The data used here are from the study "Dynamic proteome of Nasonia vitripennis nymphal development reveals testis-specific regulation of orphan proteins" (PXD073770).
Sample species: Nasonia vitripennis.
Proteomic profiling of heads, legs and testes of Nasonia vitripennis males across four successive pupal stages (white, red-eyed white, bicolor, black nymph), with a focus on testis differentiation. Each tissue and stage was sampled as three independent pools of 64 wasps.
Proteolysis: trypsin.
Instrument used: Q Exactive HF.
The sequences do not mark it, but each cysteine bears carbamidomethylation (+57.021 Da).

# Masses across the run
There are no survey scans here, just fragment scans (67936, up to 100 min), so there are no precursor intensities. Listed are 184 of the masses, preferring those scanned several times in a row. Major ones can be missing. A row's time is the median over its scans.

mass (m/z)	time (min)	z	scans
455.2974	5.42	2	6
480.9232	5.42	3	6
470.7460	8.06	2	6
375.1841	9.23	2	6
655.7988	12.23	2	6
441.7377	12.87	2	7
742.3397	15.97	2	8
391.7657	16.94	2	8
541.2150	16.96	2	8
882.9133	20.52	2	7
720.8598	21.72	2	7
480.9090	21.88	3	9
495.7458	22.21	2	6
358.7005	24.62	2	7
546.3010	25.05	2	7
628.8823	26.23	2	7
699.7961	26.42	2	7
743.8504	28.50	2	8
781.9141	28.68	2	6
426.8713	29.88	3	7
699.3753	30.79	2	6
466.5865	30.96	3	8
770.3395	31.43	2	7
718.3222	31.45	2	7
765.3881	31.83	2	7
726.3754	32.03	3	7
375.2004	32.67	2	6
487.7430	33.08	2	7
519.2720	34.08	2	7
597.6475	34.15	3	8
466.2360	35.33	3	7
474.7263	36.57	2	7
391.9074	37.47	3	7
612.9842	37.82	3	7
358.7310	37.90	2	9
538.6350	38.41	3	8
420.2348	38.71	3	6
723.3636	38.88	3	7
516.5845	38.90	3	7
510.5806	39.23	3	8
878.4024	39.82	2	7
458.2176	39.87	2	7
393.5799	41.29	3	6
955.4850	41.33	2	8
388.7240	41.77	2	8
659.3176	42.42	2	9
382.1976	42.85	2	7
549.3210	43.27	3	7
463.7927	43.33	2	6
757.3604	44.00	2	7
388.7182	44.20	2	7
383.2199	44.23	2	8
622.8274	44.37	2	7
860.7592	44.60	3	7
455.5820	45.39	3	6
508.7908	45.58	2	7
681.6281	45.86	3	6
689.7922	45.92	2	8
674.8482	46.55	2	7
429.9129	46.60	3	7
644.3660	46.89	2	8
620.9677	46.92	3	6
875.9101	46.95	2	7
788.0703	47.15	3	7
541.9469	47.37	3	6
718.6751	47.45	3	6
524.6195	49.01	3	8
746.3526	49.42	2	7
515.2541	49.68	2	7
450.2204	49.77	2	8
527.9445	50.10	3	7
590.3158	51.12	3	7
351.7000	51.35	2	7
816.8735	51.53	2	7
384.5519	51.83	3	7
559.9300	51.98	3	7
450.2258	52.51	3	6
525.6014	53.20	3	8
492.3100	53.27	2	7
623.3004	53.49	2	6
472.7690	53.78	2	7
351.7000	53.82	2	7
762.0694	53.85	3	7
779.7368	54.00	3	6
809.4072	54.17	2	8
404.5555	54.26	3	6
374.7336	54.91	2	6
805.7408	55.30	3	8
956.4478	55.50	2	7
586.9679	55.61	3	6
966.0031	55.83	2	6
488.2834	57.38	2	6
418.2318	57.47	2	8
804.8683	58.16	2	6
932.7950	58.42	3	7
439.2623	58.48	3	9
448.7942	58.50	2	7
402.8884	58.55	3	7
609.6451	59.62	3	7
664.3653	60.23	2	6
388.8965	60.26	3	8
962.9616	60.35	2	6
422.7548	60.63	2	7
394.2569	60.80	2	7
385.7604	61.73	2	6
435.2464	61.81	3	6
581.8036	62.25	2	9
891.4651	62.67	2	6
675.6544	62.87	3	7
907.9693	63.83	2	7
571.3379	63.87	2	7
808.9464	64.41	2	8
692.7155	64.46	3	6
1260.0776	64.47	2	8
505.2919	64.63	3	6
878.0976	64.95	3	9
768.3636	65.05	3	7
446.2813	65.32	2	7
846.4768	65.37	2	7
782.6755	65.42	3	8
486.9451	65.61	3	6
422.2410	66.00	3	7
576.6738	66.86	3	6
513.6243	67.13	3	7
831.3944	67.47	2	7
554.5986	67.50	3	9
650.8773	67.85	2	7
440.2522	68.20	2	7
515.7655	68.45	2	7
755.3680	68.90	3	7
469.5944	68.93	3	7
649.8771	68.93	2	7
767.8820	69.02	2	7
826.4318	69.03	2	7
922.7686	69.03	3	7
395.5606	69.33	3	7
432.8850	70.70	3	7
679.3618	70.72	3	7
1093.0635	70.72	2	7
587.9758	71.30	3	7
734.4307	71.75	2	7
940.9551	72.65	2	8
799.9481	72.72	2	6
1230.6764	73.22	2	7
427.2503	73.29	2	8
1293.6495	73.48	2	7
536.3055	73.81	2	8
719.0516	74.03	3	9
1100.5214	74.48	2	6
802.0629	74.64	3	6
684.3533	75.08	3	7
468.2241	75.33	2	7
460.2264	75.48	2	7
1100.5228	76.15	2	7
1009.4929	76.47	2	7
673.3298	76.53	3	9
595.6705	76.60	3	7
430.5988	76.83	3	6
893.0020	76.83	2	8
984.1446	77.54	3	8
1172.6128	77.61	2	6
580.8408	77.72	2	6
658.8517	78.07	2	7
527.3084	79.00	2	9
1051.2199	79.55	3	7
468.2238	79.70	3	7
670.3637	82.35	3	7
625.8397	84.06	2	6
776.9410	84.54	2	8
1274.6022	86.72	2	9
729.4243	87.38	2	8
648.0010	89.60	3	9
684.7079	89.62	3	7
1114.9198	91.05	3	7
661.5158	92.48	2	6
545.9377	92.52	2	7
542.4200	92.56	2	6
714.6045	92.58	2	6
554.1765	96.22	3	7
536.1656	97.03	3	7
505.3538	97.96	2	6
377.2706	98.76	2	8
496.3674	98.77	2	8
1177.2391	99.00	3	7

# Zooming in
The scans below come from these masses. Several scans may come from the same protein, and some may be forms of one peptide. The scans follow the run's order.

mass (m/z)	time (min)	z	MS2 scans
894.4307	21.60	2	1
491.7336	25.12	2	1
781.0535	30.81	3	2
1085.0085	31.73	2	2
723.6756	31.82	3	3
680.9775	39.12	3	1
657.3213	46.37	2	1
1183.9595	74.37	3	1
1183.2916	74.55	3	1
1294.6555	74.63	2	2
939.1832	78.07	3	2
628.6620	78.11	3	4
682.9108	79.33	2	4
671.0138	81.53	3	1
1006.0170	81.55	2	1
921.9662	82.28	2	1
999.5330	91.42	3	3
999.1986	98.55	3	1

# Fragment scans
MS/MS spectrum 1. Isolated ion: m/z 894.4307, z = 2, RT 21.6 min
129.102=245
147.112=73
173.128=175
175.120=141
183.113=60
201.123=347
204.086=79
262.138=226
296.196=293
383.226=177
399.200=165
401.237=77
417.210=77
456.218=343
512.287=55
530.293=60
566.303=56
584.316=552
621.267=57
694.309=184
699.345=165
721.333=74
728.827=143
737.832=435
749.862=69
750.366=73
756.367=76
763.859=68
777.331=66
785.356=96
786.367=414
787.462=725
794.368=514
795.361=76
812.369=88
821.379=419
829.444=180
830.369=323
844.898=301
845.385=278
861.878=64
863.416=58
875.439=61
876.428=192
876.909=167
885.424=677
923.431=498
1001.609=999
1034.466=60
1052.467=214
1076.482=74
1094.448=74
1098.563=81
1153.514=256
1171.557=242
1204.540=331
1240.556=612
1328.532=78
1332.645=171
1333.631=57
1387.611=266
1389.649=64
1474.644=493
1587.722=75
Rank 1: VTISFSTEHSDKGHDK
ID confidence: 99%
Fragment assignments:
y1	147.112
y2	262.138
y3	399.200
y4	456.218
y5	584.316
y6	699.345
y7	786.367
y8	923.431
y9	1052.467
y10	1153.514
y11	1240.556
y12	1387.611
y12^2	694.309
y13	1474.644
y13^2	737.832
y14	1587.722
y14^2	794.368
y15^2	844.898
b2	201.123
b4	401.237
b11	1204.540
b12	1332.645
b13	1389.649
b14^2	763.859
b15^2	821.379
y1-H2O	129.102
y5-H2O	566.303
y9-H2O	1034.466
y13-H2O^2	728.827
y14-H2O^2	785.356
b2-H2O	183.113
b3-H2O	296.196
b4-H2O	383.226
b5-H2O	530.293
b15-H2O^2	812.369
a2	173.128
parent-H2O^2	885.424

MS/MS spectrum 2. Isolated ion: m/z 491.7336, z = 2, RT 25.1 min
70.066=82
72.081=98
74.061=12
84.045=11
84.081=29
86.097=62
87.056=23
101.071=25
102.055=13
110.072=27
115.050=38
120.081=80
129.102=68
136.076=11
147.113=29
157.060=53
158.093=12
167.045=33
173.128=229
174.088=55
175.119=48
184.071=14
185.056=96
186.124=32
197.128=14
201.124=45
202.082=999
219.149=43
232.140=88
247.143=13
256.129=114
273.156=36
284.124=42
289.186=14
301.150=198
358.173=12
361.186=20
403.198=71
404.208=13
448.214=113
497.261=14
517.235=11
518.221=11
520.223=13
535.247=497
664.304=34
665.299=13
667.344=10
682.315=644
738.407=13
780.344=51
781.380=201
Rank 1: SNVFSSEGR
ID confidence: 99%
Fragment assignments:
y1	175.119
y2	232.140
y3	361.186
y6	682.315
y7	781.380
b2	202.082
b3	301.150
b4	448.214
b5	535.247
y1-NH3	158.093
y6-H2O	664.304
y6-NH3	665.299
b2-H2O	184.071
b2-NH3	185.056
b3-NH3	284.124
b5-H2O	517.235
b5-NH3	518.221
a2	174.088
a3	273.156
int(VF-CO)	219.149
int(VF)	247.143
immonium V	72.081
immonium E-H2O	84.045
immonium N	87.056
immonium E	102.055
immonium F	120.081

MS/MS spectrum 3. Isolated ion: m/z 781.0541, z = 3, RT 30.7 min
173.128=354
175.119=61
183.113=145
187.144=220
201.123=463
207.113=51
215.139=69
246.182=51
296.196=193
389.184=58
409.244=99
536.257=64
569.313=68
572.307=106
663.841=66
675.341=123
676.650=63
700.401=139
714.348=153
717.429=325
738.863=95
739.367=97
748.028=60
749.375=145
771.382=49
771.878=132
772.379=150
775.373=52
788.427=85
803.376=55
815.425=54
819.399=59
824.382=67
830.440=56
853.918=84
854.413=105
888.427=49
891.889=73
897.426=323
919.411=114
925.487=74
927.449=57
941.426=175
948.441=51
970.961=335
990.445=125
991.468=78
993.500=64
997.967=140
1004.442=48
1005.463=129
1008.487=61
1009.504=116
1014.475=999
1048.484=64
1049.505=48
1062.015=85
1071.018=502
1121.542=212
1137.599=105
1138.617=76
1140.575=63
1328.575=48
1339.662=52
Relative to scan 1, the neutral mass is about 553.29 Da heavier. The peaks in common include scan 1's b2. Moved by the same mass: that scan's y1 to 700.401 (y5 here), y2 to 815.425 (y6 here), y4 to 1009.504 (y8 here), y5 to 1137.599 (y9 here), y7 to 1339.662 (y11 here).
Rank 1: VTISFSTEHSDKGHDKYYVK
ID confidence: 99%
Fragment assignments:
y2	246.182
y3	409.244
y4	572.307
y5	700.401
y6	815.425
y8	1009.504
y9	1137.599
y11	1339.662
y12^2	738.863
y15^2	897.426
y16^2	970.961
y17^2	1014.475
y17^3	676.650
y18^2	1071.018
y18^3	714.348
y19^2	1121.542
y19^3	748.028
b2	201.123
b18^2	1048.484
y15-H2O^2	888.427
y17-H2O^2	1005.463
y18-H2O^2	1062.015
b2-H2O	183.113
b3-H2O	296.196
b10-H2O^2	536.257
a2	173.128
parent-NH3^3	775.373
int(TI-CO)	187.144
int(TI)	215.139
y12^2 13C	739.367

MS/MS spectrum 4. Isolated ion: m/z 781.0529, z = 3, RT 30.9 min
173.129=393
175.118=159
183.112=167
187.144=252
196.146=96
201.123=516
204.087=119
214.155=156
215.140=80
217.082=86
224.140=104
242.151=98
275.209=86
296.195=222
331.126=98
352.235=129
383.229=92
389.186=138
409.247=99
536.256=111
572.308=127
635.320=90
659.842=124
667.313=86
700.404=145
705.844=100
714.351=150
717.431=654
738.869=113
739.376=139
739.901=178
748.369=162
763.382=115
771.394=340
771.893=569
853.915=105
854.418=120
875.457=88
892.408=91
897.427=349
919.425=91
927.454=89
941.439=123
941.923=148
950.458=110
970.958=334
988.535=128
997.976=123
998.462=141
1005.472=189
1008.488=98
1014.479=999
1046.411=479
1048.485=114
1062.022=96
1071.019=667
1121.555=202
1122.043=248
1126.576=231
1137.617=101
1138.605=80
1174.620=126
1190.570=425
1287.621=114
Same precursor as scan 3 and at about the same time. Shared peaks include that scan's y9, y12^2, y15^2, y16^2, y17^2, y18^2, y18^3 and y19^2.
Rank 1: VTISFSTEHSDKGHDKYYVK
ID confidence: 99%
Fragment assignments:
y3	409.247
y4	572.308
y5	700.404
y9	1137.617
y12^2	738.869
y14^2	853.915
y15^2	897.427
y16^2	970.958
y17^2	1014.479
y18^2	1071.019
y18^3	714.351
y19^2	1121.555
b2	201.123
b18^2	1048.485
y17-H2O^2	1005.472
y18-H2O^2	1062.022
b2-H2O	183.112
b3-H2O	296.195
b4-H2O	383.229
b10-H2O^2	536.256
a2	173.129
int(TI-CO)	187.144
int(TI)	215.140
y12^2 13C	739.376
y14^2 13C	854.418

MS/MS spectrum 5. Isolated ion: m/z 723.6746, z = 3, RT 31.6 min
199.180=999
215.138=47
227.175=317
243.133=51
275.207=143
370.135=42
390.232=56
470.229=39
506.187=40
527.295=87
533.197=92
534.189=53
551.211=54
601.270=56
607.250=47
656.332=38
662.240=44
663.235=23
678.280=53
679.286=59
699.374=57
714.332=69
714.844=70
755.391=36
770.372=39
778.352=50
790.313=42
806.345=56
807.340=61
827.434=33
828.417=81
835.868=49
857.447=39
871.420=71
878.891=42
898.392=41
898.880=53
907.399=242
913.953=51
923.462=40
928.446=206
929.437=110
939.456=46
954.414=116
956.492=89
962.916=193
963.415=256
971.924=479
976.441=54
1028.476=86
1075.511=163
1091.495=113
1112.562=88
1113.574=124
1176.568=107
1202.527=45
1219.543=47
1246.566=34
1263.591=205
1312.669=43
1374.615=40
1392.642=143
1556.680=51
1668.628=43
Rank 1: IIEGSNYESTFGTNEHDKK
ID confidence: 99%
Fragment assignments:
y2	275.207
y3	390.232
y4	527.295
y5	656.332
y6	770.372
y7	871.420
y8	928.446
y9	1075.511
y10	1176.568
y11	1263.591
y12	1392.642
y13^2	778.352
y15^2	878.891
y16^2	907.399
y17^2	971.924
y18^2	1028.476
b2	227.175
y11-NH3	1246.566
y12-H2O	1374.615
y16-H2O^2	898.392
y16-NH3^2	898.880
y17-H2O^2	962.916
y17-NH3^2	963.415
a2	199.180
int(IE-CO)	215.138
int(IE)	243.133
Looks chimeric with: LLQNGIQAGGCGEK, charge 2, m/z 722.86; its peaks: y6 607.250, y7 678.280, y8 806.345, y10 976.441

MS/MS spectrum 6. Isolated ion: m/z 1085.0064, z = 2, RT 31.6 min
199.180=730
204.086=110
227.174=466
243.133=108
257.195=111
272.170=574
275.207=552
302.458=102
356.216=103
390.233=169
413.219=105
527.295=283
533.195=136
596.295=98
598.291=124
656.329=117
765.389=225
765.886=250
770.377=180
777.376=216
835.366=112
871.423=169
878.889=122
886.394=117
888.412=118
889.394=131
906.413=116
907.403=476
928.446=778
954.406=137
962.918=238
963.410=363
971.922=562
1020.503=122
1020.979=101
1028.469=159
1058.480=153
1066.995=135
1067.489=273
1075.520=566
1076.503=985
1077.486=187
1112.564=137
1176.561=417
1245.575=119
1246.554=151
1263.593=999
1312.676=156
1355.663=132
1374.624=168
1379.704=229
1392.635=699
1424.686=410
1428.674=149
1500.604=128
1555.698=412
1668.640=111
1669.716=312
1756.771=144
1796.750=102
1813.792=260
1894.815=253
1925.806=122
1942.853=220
Same neutral mass as scan 5, in a different charge state and at about the same time. Shared peaks include scan 5's y9, y10, y11, y12, y15^2, y16^2, y17^2 and y18^2.
Rank 1: IIEGSNYESTFGTNEHDKK
ID confidence: 99%
Fragment assignments:
y2	275.207
y3	390.233
y4	527.295
y5	656.329
y6	770.377
y7	871.423
y8	928.446
y9	1075.520
y10	1176.561
y11	1263.593
y12	1392.635
y13	1555.698
y14^2	835.366
y15	1756.771
y15^2	878.889
y16	1813.792
y16^2	907.403
y17	1942.853
y17^2	971.922
y18^2	1028.469
b2	227.174
b3	356.216
b7	777.376
b8	906.413
b17	1894.815
y2-H2O	257.195
y9-NH3	1058.480
y11-H2O	1245.575
y11-NH3	1246.554
y12-H2O	1374.624
y16-NH3	1796.750
y17-NH3	1925.806
y17-H2O^2	962.918
y17-NH3^2	963.410
b8-H2O	888.412
b8-NH3	889.394
a2	199.180
int(IE)	243.133

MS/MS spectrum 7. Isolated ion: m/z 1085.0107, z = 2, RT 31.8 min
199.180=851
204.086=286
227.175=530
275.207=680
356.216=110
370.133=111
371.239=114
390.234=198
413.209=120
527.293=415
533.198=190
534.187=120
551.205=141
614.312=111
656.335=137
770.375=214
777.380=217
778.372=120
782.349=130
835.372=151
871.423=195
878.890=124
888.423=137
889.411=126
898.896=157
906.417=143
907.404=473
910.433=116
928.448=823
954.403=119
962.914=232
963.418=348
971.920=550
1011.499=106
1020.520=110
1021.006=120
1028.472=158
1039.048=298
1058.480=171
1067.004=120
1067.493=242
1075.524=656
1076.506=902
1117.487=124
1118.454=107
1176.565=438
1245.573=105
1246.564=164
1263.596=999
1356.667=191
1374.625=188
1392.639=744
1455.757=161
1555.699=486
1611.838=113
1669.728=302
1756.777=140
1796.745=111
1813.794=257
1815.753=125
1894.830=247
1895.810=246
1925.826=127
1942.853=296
Same neutral mass as scan 5, at another charge and at about the same time. Shared peaks include that scan's y9, y10, y11, y12, y15^2, y16^2, y17^2 and y18^2.
Rank 1: IIEGSNYESTFGTNEHDKK
ID confidence: 99%
Fragment assignments:
y2	275.207
y3	390.234
y4	527.293
y5	656.335
y6	770.375
y7	871.423
y8	928.448
y9	1075.524
y10	1176.565
y11	1263.596
y12	1392.639
y13	1555.699
y14	1669.728
y14^2	835.372
y15	1756.777
y15^2	878.890
y16	1813.794
y16^2	907.404
y17	1942.853
y17^2	971.920
y18^2	1028.472
b2	227.175
b3	356.216
b6	614.312
b7	777.380
b8	906.417
b17	1894.830
y8-H2O	910.433
y9-NH3	1058.480
y11-H2O	1245.573
y11-NH3	1246.564
y12-H2O	1374.625
y16-NH3	1796.745
y16-NH3^2	898.896
y17-NH3	1925.826
y17-H2O^2	962.914
y17-NH3^2	963.418
a2	199.180
parent-NH3^2	1076.506

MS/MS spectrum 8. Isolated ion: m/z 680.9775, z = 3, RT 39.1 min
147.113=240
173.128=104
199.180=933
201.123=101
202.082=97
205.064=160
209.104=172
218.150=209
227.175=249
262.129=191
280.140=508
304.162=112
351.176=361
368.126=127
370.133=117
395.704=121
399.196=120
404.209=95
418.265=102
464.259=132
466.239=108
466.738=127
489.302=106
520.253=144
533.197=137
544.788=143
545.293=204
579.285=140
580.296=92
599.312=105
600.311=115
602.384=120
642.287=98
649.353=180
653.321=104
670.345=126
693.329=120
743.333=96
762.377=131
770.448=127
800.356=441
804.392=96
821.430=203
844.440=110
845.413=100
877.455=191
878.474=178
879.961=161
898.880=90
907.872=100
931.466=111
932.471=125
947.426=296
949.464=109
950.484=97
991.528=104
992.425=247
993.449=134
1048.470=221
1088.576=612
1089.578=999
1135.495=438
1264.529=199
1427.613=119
Relative to scan 6, this peptide measures about 128.09 Da lighter. Recurring here: scan 6's b2. Moved by the same mass: that scan's y6 to 642.287 (y5 here), y7 to 743.333 (y6 here), y8 to 800.356 (y7 here), y9 to 947.426 (y8 here), y10 to 1048.470 (y9 here).
Rank 1: IIEGSNYESTFGTNEHDK
ID confidence: 99%
Fragment assignments:
y1	147.113
y3	399.196
y5	642.287
y6	743.333
y7	800.356
y8	947.426
y9	1048.470
y10	1135.495
y11	1264.529
y12	1427.613
y16^2	907.872
b2	227.175
b9	993.449
y16-H2O^2	898.880
a2	199.180
Looks chimeric with: AAHALDNKQPNGSMLASIAK, charge 3, m/z 679.69; its peaks: y2 218.150, b3 280.140, b4 351.176, y4 418.265, b5 464.259, y5 489.302, b6 579.285, y6 602.384, b7 693.329, b8 821.430, y10 991.528, y11 1088.576

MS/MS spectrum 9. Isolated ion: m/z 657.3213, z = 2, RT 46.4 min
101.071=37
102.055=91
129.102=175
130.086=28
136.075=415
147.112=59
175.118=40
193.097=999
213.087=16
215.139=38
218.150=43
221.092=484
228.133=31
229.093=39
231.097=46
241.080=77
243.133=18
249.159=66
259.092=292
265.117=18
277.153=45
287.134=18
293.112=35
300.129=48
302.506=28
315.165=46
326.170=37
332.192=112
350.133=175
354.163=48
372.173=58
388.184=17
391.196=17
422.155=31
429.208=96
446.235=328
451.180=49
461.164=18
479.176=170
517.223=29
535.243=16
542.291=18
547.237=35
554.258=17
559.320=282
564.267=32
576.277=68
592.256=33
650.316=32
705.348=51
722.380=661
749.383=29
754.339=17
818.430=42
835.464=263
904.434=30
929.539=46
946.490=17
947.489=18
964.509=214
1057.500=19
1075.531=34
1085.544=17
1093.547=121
Rank 1: GYEEIYINNAK
ID confidence: 99%
Fragment assignments:
y1	147.112
y2	218.150
y3	332.192
y4	446.235
y5	559.320
y6	722.380
y7	835.464
y8	964.509
y9	1093.547
b2	221.092
b3	350.133
b4	479.176
b5	592.256
y1-H2O	129.102
y1-NH3	130.086
y3-NH3	315.165
y4-NH3	429.208
y5-NH3	542.291
y6-NH3	705.348
y8-H2O	946.490
y8-NH3	947.489
y9-H2O	1075.531
b4-H2O	461.164
a2	193.097
a4	451.180
a5	564.267
int(EI-CO)	215.139
int(IN)	228.133
int(NN)	229.093
int(EE-CO)	231.097
int(EE-H2O)	241.080
int(EI)	243.133
int(IY-CO)	249.159
int(EE)	259.092
int(YE-CO)	265.117
int(IY)	277.153
int(YE)	293.112
int(NNA)	300.129
int(EEI-H2O)	354.163
int(EEI)	372.173
int(YIN)	391.196
int(YEE)	422.155
int(YEEI)	535.243
immonium E	102.055
immonium Y	136.075

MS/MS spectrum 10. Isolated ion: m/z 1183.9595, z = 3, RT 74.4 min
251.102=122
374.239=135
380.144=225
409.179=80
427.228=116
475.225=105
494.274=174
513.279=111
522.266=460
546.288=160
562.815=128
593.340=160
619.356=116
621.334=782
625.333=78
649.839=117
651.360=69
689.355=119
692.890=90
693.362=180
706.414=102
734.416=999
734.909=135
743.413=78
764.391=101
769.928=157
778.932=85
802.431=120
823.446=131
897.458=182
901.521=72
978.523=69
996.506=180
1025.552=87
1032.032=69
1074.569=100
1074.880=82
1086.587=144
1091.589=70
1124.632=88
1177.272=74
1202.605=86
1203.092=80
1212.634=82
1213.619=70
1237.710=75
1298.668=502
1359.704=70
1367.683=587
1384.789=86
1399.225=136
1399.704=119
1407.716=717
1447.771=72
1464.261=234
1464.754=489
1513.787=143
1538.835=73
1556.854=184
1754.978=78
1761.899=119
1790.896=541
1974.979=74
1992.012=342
Rank 1: VIDGHVIPGHVLFTAPTPSNKPYETLAFGDNLK selected as M+2
ID confidence: 99%
Fragment assignments:
y3	374.239
y5	546.288
y6	693.362
y7	764.391
y9	978.523
y12	1367.683
y16^2	897.458
y18	1992.012
y18^2	996.506
y19^2	1032.032
y22^2	1212.634
y26^2	1407.716
y27^2	1464.261
y28^2	1513.787
b5	522.266
b6	621.334
b7	734.416
b10	1025.552
b10^2	513.279
b11	1124.632
b11^2	562.815
b12	1237.710
b12^2	619.356
b13	1384.789
b13^2	692.890
b14^2	743.413
b15	1556.854
b15^2	778.932
b17	1754.978
y18-NH3	1974.979
y26-NH3^2	1399.225
b15-H2O	1538.835
b15-H2O^2	769.928
a5	494.274
a6	593.340
parent-H2O^3	1177.272
int(DGHV)	409.179
int(PSNK)	427.228
int(PTPSNK)	625.333
int(PGHVLF)	651.360
y27^2 13C	1464.754

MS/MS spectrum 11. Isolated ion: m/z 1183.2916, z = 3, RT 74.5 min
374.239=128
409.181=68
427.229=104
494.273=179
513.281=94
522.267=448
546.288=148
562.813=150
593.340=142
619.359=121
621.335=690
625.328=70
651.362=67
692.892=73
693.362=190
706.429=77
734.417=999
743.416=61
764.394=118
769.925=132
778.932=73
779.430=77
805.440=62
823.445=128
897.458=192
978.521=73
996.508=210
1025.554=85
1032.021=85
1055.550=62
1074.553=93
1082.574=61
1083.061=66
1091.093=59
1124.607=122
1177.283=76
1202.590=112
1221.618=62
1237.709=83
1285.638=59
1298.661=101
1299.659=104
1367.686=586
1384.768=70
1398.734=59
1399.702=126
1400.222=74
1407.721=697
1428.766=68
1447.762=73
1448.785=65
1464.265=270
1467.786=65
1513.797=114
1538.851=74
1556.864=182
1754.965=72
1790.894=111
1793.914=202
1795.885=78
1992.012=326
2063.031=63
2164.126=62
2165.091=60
Rank 1: VIDGHVIPGHVLFTAPTPSNKPYETLAFGDNLK
ID confidence: 99%
Fragment assignments:
y3	374.239
y5	546.288
y6	693.362
y7	764.394
y9	978.521
y12	1367.686
y16	1793.914
y16^2	897.458
y18	1992.012
y18^2	996.508
y19	2063.031
y19^2	1032.021
y20	2164.126
y26^2	1407.721
y27^2	1464.265
y28^2	1513.797
b5	522.267
b6	621.335
b7	734.417
b10	1025.554
b10^2	513.281
b11	1124.607
b11^2	562.813
b12	1237.709
b12^2	619.359
b13	1384.768
b13^2	692.892
b14^2	743.416
b15	1556.864
b15^2	778.932
b17	1754.965
b21^2	1091.093
y26-H2O^2	1398.734
b15-H2O	1538.851
b15-H2O^2	769.925
b21-NH3^2	1082.574
a5	494.273
a6	593.340
a7	706.429
parent-H2O^3	1177.283
int(DGHV)	409.181
int(PSNK)	427.229
int(PTPSNK)	625.328
int(PGHVLF)	651.362
b15^2 13C	779.430

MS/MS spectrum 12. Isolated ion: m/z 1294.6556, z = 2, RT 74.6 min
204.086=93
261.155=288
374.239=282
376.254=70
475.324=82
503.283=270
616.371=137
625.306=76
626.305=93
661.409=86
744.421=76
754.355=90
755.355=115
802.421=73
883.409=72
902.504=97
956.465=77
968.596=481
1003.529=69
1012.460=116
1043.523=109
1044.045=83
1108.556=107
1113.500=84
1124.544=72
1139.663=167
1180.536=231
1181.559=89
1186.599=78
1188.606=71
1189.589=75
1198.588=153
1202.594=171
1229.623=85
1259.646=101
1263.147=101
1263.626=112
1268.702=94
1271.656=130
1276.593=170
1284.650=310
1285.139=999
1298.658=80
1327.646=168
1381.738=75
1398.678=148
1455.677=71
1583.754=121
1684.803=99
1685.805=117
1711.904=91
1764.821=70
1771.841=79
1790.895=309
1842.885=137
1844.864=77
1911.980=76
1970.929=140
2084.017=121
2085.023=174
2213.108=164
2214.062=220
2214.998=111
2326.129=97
Rank 1: TDQFGQSLNSELEGNPPLWVTKK
ID confidence: 90%
Fragment assignments:
y3	376.254
y4	475.324
y5	661.409
y8	968.596
y10	1139.663
y11	1268.702
y15	1711.904
y21^2	1186.599
Looks chimeric with: ELEELGERLEEAGGATSAQIELNK, charge 2, m/z 1293.64; its peaks: y2 261.155, y3 374.239, y4 503.283, y5 616.371, b8 956.465, b11 1327.646, b12 1398.678, b15 1583.754, b16 1684.803, b17 1771.841, b18 1842.885, b19 1970.929, b20 2084.017

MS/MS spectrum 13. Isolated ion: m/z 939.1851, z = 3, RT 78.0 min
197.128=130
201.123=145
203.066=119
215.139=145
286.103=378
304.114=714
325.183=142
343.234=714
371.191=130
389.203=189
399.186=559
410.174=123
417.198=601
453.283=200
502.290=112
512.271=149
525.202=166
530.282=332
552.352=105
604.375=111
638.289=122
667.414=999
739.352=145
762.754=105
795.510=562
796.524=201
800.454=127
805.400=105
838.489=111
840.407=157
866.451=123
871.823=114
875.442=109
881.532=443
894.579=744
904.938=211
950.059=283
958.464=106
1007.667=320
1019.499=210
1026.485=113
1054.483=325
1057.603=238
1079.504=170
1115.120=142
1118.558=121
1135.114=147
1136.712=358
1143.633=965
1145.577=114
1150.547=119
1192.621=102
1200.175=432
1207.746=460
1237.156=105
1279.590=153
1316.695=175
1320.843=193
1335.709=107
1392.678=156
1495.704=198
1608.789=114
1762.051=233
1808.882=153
Rank 1: SDTLLGDSQHPSASVLAEIVKPNIPVK
ID confidence: 90%
Fragment assignments:
y3	343.234
y6	667.414
y7	795.510
y8	894.579
y9	1007.667
y10	1136.712
y11	1207.746
y11^2	604.375
y12	1320.843
y17	1762.051
y17^2	881.532
y18^2	950.059
y20^2	1057.603
y21^2	1115.120
y22^2	1143.633
y23^2	1200.175
y25^3	871.823
b2	203.066
b3	304.114
b4	417.198
b5	530.282
b10	1054.483
b15	1495.704
b16	1608.789
b17^2	840.407
b18	1808.882
b18^2	904.938
b24^2	1237.156
y22-NH3^2	1135.114
b3-H2O	286.103
b4-H2O	399.186
b5-H2O	512.271
b15-H2O^2	739.352
a4	389.203
a5	502.290
a10	1026.485
int(PV)	197.128
int(TL)	215.139
int(KPNI)	453.283

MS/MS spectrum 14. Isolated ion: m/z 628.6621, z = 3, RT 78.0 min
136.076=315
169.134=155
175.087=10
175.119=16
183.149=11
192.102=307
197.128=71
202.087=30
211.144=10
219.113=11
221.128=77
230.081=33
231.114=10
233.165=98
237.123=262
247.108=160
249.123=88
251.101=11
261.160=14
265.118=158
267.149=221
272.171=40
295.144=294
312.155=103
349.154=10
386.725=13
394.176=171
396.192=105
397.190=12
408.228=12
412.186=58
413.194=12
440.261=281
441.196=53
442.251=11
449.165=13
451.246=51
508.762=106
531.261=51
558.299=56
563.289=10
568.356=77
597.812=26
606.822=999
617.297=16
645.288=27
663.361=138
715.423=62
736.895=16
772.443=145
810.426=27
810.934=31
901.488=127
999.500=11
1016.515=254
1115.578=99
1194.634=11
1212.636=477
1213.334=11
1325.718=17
Rank 1: YTFFIPVDEGFKPAPR
ID confidence: 99%
Fragment assignments:
y1	175.119
y2	272.171
y4	440.261
y5	568.356
y6	715.423
y7	772.443
y7^2	386.725
y8	901.488
y8^2	451.246
y9	1016.515
y9^2	508.762
y10	1115.578
y10^2	558.299
y11	1212.636
y11^2	606.822
y12	1325.718
y12^2	663.361
y13^2	736.895
y14^2	810.426
b2	265.118
b3	412.186
y11-H2O	1194.634
y11-H2O^2	597.812
b2-H2O	247.108
b3-H2O	394.176
a2	237.123
int(PV-CO)	169.134
int(IP-CO)	183.149
int(PV)	197.128
int(IP)	211.144
int(TF-CO)	221.128
int(TF-H2O)	231.114
int(FI-CO)	233.165
int(TF)	249.123
int(FI)	261.160
int(FF-CO)	267.149
int(FF)	295.144
int(PVD)	312.155
int(TFF)	396.192
int(FFI)	408.228
int(PVDE)	441.196
int(DEGF)	449.165
int(PVDEGF)	645.288
immonium Y	136.076
y14^2 13C	810.934

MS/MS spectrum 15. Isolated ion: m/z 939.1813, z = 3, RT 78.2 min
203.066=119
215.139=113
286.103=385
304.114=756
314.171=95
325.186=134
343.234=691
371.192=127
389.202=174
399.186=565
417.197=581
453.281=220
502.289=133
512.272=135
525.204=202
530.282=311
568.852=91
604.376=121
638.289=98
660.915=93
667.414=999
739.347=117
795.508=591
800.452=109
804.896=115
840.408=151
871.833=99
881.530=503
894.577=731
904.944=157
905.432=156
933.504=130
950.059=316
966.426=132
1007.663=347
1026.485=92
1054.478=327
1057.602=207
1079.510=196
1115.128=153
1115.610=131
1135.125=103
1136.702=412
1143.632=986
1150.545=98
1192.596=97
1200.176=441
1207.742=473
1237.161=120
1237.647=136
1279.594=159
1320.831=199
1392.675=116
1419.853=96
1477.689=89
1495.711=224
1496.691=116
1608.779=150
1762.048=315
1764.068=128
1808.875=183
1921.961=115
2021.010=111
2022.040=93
Same precursor as scan 13 and at about the same time. The peaks in common include that scan's y12, y17, y17^2, y18^2, y20^2, y21^2, y22^2 and y23^2.
Rank 1: SDTLLGDSQHPSASVLAEIVKPNIPVK
ID confidence: 99%
Fragment assignments:
y3	343.234
y6	667.414
y7	795.508
y8	894.577
y9	1007.663
y10	1136.702
y10^2	568.852
y11	1207.742
y11^2	604.376
y12	1320.831
y12^2	660.915
y17	1762.048
y17^2	881.530
y18^2	950.059
y20^2	1057.602
y21^2	1115.128
y22^2	1143.632
y23^2	1200.176
b2	203.066
b3	304.114
b4	417.197
b5	530.282
b10	1054.478
b15	1495.711
b16	1608.779
b16^2	804.896
b17^2	840.408
b18	1808.875
b18^2	904.944
b19	1921.961
b20	2021.010
b24^2	1237.161
y22-NH3^2	1135.125
b3-H2O	286.103
b4-H2O	399.186
b5-H2O	512.272
b15-H2O	1477.689
b15-H2O^2	739.347
a4	389.202
a5	502.289
a10	1026.485
parent-NH3^3	933.504
int(TL)	215.139
int(LAE)	314.171
int(PNI)	325.186
int(KPNI)	453.281

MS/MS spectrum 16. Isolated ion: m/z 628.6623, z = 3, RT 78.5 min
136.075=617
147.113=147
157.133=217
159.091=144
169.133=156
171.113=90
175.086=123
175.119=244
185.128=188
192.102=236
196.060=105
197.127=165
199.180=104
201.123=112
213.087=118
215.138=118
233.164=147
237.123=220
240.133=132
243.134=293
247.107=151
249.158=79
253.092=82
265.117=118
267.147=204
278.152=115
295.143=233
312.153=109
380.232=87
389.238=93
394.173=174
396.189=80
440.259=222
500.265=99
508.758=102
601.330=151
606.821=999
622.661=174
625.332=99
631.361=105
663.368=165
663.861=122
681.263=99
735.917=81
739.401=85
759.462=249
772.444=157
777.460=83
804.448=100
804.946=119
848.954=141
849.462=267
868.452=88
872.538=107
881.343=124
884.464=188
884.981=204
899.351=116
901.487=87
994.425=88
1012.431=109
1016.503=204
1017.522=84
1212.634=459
Same precursor as scan 14 and at about the same time. Recurring here: scan 14's y4, y7, y8, y9, y9^2, y11, y11^2 and y12^2.
Rank 1: YTFFIPVDEGFKPAPR
ID confidence: 99%
Fragment assignments:
y1	175.119
y4	440.259
y7	772.444
y8	901.487
y9	1016.503
y9^2	508.758
y11	1212.634
y11^2	606.821
y12^2	663.368
b2	265.117
b7	868.452
y8-NH3	884.464
b2-H2O	247.107
b3-H2O	394.173
a2	237.123
parent-H2O^3	622.661
int(PV-CO)	169.133
int(PV)	197.127
int(FF-CO)	267.147
int(FF)	295.143
int(PVD)	312.153
int(TFF)	396.189
immonium Y	136.075

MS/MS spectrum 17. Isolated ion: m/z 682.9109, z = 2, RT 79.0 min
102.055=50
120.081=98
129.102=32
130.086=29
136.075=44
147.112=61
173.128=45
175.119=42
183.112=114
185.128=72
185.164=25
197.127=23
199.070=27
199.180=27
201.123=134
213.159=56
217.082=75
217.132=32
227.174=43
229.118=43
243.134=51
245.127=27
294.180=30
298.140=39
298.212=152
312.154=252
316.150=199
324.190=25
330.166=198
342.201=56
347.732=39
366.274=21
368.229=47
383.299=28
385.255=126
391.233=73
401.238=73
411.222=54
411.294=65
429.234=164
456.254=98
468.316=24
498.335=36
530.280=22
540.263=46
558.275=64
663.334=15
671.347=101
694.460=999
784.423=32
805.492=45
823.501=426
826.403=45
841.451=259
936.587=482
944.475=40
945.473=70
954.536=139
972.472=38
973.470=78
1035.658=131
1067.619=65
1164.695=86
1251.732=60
Rank 1: ISEVLEPVLPLR
ID confidence: 99%
Fragment assignments:
y1	175.119
y3	385.255
y4	498.335
y6	694.460
y6^2	347.732
y7	823.501
y8	936.587
y9	1035.658
y10	1164.695
y11	1251.732
b2	201.123
b3	330.166
b4	429.234
y3-NH3	368.229
y7-H2O	805.492
b2-H2O	183.112
b3-H2O	312.154
b4-H2O	411.222
a2	173.128
a4	401.238
int(VL-CO)	185.164
int(PV)	197.127
int(SE-H2O)	199.070
int(VL)	213.159
int(SE)	217.082
int(EV)	229.118
int(LE)	243.134
int(SEV-H2O)	298.140
int(SEV)	316.150
int(EVL-H2O)	324.190
int(EVL)	342.201
immonium E	102.055
Looks chimeric with: LAILLGLSQPPSR, charge 2, m/z 682.92; its peaks: b2 185.128, b3 298.212, b4 411.294, y4 456.254, y6 671.347, y8 841.451, y9 954.536, y10 1067.619

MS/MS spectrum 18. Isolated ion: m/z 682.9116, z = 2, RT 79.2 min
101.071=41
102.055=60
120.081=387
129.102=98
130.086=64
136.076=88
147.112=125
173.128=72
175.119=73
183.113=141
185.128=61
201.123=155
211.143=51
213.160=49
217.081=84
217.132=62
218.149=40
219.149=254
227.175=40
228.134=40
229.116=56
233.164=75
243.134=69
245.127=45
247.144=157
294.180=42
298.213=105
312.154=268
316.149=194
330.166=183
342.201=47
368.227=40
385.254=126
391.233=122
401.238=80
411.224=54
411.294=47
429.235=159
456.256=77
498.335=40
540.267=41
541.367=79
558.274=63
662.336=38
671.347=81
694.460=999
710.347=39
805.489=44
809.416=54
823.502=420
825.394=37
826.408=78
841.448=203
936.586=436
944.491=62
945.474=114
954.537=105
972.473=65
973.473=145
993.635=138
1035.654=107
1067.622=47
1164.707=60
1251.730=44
Same precursor as scan 17 and at about the same time. The peaks in common include scan 17's y3, y4, y6, y7, y8, y9, y10 and y11.
Rank 1: ISEVLEPVLPLR
ID confidence: 99%
Fragment assignments:
y1	175.119
y3	385.254
y4	498.335
y6	694.460
y7	823.502
y8	936.586
y9	1035.654
y10	1164.707
y11	1251.730
b2	201.123
b3	330.166
b4	429.235
y3-NH3	368.227
y7-H2O	805.489
b2-H2O	183.113
b3-H2O	312.154
b4-H2O	411.224
a2	173.128
a4	401.238
int(LP)	211.143
int(VL)	213.160
int(SE)	217.081
int(EV)	229.116
int(LE)	243.134
int(SEV)	316.149
int(EVL)	342.201
immonium E	102.055
Looks chimeric with: LAILLGLSQPPSR, charge 2, m/z 682.92; its peaks: b2 185.128, b3 298.213, b4 411.294, y4 456.256, y6 671.347, y8 841.448, y9 954.537, y10 1067.622

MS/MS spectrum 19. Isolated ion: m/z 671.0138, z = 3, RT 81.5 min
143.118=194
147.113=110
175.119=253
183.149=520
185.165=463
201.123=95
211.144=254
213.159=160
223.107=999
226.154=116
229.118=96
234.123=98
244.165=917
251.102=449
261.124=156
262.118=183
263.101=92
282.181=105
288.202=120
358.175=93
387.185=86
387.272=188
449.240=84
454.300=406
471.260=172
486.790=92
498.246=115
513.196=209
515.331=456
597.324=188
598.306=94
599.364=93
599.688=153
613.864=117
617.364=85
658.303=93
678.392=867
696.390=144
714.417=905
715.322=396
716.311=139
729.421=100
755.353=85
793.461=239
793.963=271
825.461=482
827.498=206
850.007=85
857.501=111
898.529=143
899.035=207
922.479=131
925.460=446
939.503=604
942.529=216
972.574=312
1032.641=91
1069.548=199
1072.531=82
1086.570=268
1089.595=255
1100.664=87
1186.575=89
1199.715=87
Rank 1: GIDKEDGPLFNFYQVIR
ID confidence: 99%
Fragment assignments:
y1	175.119
y2	288.202
y3	387.272
y4	515.331
y5	678.392
y6	825.461
y7	939.503
y8	1086.570
b6	658.303
b7	715.322
b9	925.460
b10	1072.531
b11	1186.575
y7-NH3	922.479
y8-NH3	1069.548
a2	143.118

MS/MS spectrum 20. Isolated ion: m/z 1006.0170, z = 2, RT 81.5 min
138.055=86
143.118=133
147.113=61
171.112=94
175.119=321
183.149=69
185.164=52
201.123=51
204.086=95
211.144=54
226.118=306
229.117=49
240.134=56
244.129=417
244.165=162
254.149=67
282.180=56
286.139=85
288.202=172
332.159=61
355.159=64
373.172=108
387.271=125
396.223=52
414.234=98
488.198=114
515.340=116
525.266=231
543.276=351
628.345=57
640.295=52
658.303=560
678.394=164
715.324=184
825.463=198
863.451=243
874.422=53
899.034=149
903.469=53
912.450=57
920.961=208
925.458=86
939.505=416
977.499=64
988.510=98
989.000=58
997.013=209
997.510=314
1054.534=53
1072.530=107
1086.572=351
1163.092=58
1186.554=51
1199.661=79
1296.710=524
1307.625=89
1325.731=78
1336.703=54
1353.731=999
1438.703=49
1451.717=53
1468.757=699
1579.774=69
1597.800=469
Same neutral mass as scan 19, in a different charge state and at about the same time. The peaks in common include that scan's b10, y1, y2, y3, y5, y6, y7 and y8.
Rank 1: GIDKEDGPLFNFYQVIR
ID confidence: 99%
Fragment assignments:
y1	175.119
y2	288.202
y3	387.271
y5	678.394
y6	825.463
y7	939.505
y8	1086.572
y9	1199.661
y10	1296.710
y11	1353.731
y12	1468.757
y13	1597.800
y14^2	863.451
y15^2	920.961
y16^2	977.499
b2	171.112
b3	286.139
b4	414.234
b5	543.276
b6	658.303
b7	715.324
b9	925.458
b10	1072.530
y11-NH3	1336.703
y12-NH3	1451.717
y15-NH3^2	912.450
b4-H2O	396.223
b5-H2O	525.266
b6-H2O	640.295
a2	143.118
parent-H2O^2	997.013
parent-NH3^2	997.510
int(PL-CO)	183.149
int(ID-CO)	201.123
int(PL)	211.144
int(ID)	229.117
int(DK)	244.129
int(DKE-H2O)	355.159
int(DKE)	373.172
int(DKED)	488.198

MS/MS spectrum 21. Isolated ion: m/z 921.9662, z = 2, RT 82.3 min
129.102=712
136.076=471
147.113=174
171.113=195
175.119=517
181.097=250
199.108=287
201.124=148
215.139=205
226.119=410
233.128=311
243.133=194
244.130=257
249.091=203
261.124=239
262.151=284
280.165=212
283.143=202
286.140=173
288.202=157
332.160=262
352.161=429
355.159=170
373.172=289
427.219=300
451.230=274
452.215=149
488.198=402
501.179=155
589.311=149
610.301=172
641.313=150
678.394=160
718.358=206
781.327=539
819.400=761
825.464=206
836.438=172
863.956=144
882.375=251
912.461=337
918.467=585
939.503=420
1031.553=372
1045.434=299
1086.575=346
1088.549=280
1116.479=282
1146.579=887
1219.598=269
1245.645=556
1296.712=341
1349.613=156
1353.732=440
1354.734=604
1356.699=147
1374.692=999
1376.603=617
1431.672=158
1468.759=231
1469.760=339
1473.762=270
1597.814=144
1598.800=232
Rank 1: DKEDGPLFNFYQVIR selected as M+2
ID confidence: 99%
Fragment assignments:
y1	175.119
y2	288.202
y5	678.394
y6	825.464
y7	939.503
y8	1086.575
y10	1296.712
y11	1353.732
y12	1468.759
y13	1597.814
b2	244.130
b3	373.172
b4	488.198
b2-H2O	226.119
b3-H2O	355.159
parent-NH3^2	912.461
immonium Y	136.076
y11 13C	1354.734
y12 13C	1469.760

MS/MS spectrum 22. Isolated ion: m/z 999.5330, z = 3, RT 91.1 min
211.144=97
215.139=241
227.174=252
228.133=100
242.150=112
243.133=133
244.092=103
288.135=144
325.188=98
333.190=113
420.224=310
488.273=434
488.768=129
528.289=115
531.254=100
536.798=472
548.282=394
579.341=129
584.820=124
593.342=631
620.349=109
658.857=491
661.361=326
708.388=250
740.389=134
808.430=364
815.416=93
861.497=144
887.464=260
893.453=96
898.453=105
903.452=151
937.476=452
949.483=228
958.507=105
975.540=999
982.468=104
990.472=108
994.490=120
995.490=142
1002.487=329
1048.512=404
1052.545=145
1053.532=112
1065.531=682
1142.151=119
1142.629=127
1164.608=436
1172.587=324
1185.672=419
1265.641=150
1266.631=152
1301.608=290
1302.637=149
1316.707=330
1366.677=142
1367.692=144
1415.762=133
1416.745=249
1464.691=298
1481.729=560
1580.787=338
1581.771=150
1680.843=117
Rank 1: NGVVHLIQNPLMVVDTTVQEFIQSWK selected as M+1
ID confidence: 99%
Fragment assignments:
y2	333.190
y3	420.224
y4	548.282
y5	661.361
y6	808.430
y7	937.476
y8	1065.531
y9	1164.608
y10	1265.641
y11	1366.677
y12	1481.729
y13	1580.787
b6	620.349
b8	861.497
b9	975.540
b9^2	488.273
b10^2	536.798
b11	1185.672
b11^2	593.342
b12	1316.707
b12^2	658.857
b13	1415.762
b13^2	708.388
y4-NH3	531.254
y8-NH3	1048.512
y12-NH3	1464.691
b9-NH3	958.507
b10-NH3^2	528.289
b11-NH3^2	584.820
b25-NH3^2	1416.745
int(PL)	211.144
int(LI)	227.174
int(VQ)	228.133
int(IQ)	242.150
int(NPL)	325.188
y11 13C	1367.692

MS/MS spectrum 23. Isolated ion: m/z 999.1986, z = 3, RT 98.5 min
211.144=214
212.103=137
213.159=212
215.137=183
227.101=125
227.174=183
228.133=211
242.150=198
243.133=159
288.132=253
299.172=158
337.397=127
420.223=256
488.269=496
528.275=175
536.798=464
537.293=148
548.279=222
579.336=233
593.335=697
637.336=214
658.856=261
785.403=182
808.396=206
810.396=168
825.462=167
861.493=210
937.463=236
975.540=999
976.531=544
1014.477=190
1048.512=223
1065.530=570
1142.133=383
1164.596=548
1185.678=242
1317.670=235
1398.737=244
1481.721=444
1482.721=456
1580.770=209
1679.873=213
Rank 1: NGVVHLIQNPLMVVDTTVQEFIQSWK
ID confidence: 90%
Fragment assignments:
y3	420.223
y4	548.279
y7	937.463
y8	1065.530
y9	1164.596
y12	1481.721
y13	1580.770
y14	1679.873
b8	861.493
b9	975.540
b9^2	488.269
b10^2	536.798
b11	1185.678
b11^2	593.335
b12^2	658.856
y8-NH3	1048.512
b10-NH3^2	528.275
b13-NH3	1398.737
int(PL)	211.144
int(NP)	212.103
int(LI)	227.174
int(VQ)	228.133
int(IQ)	242.150
y12 13C	1482.721

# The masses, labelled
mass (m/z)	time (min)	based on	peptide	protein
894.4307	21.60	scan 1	VTISFSTEHSDKGHDK	FAS1 domain-containing protein (A0A7M7IPR5)
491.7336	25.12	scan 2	SNVFSSEGR	FAS1 domain-containing protein (A0A7M7IPR5)
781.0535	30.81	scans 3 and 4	VTISFSTEHSDKGHDKYYVK	FAS1 domain-containing protein (A0A7M7IPR5)
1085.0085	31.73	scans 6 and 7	IIEGSNYESTFGTNEHDKK	FAS1 domain-containing protein (A0A7M7IPR5)
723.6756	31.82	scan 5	IIEGSNYESTFGTNEHDKK	FAS1 domain-containing protein (A0A7M7IPR5)
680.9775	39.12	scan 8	IIEGSNYESTFGTNEHDK	FAS1 domain-containing protein (A0A7M7IPR5)
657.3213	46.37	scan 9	GYEEIYINNAK	FAS1 domain-containing protein (A0A7M7IPR5)
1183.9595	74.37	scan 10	VIDGHVIPGHVLFTAPTPSNKPYETLAFGDNLK selected as M+2	FAS1 domain-containing protein (A0A7M7IPR5)
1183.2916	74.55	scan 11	VIDGHVIPGHVLFTAPTPSNKPYETLAFGDNLK	FAS1 domain-containing protein (A0A7M7IPR5)
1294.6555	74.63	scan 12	TDQFGQSLNSELEGNPPLWVTKK	FAS1 domain-containing protein (A0A7M7IPR5)
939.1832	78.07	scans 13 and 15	SDTLLGDSQHPSASVLAEIVKPNIPVK	FAS1 domain-containing protein (A0A7M7IPR5)
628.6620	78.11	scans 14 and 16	YTFFIPVDEGFKPAPR	FAS1 domain-containing protein (A0A7M7IPR5)
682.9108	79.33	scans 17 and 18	ISEVLEPVLPLR	FAS1 domain-containing protein (A0A7M7IPR5)
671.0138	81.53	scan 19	GIDKEDGPLFNFYQVIR	FAS1 domain-containing protein (A0A7M7IPR5)
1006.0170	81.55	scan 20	GIDKEDGPLFNFYQVIR	FAS1 domain-containing protein (A0A7M7IPR5)
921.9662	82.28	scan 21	DKEDGPLFNFYQVIR selected as M+2	FAS1 domain-containing protein (A0A7M7IPR5)
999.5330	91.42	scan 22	NGVVHLIQNPLMVVDTTVQEFIQSWK selected as M+1	FAS1 domain-containing protein (A0A7M7IPR5)
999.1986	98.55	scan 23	NGVVHLIQNPLMVVDTTVQEFIQSWK	FAS1 domain-containing protein (A0A7M7IPR5)

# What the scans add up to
- Scans 1, 2, 3, 4, 5, 6, 7, 8, 9, 10, 11, 12, 13, 14, 15, 16, 17, 18, 19, 20, 21, 22 and 23: 14 peptides of FAS1 domain-containing protein (A0A7M7IPR5). These scans cover residues 94-116, 121-150, 157-168, 208-232 and 240-362 of its 695 residues.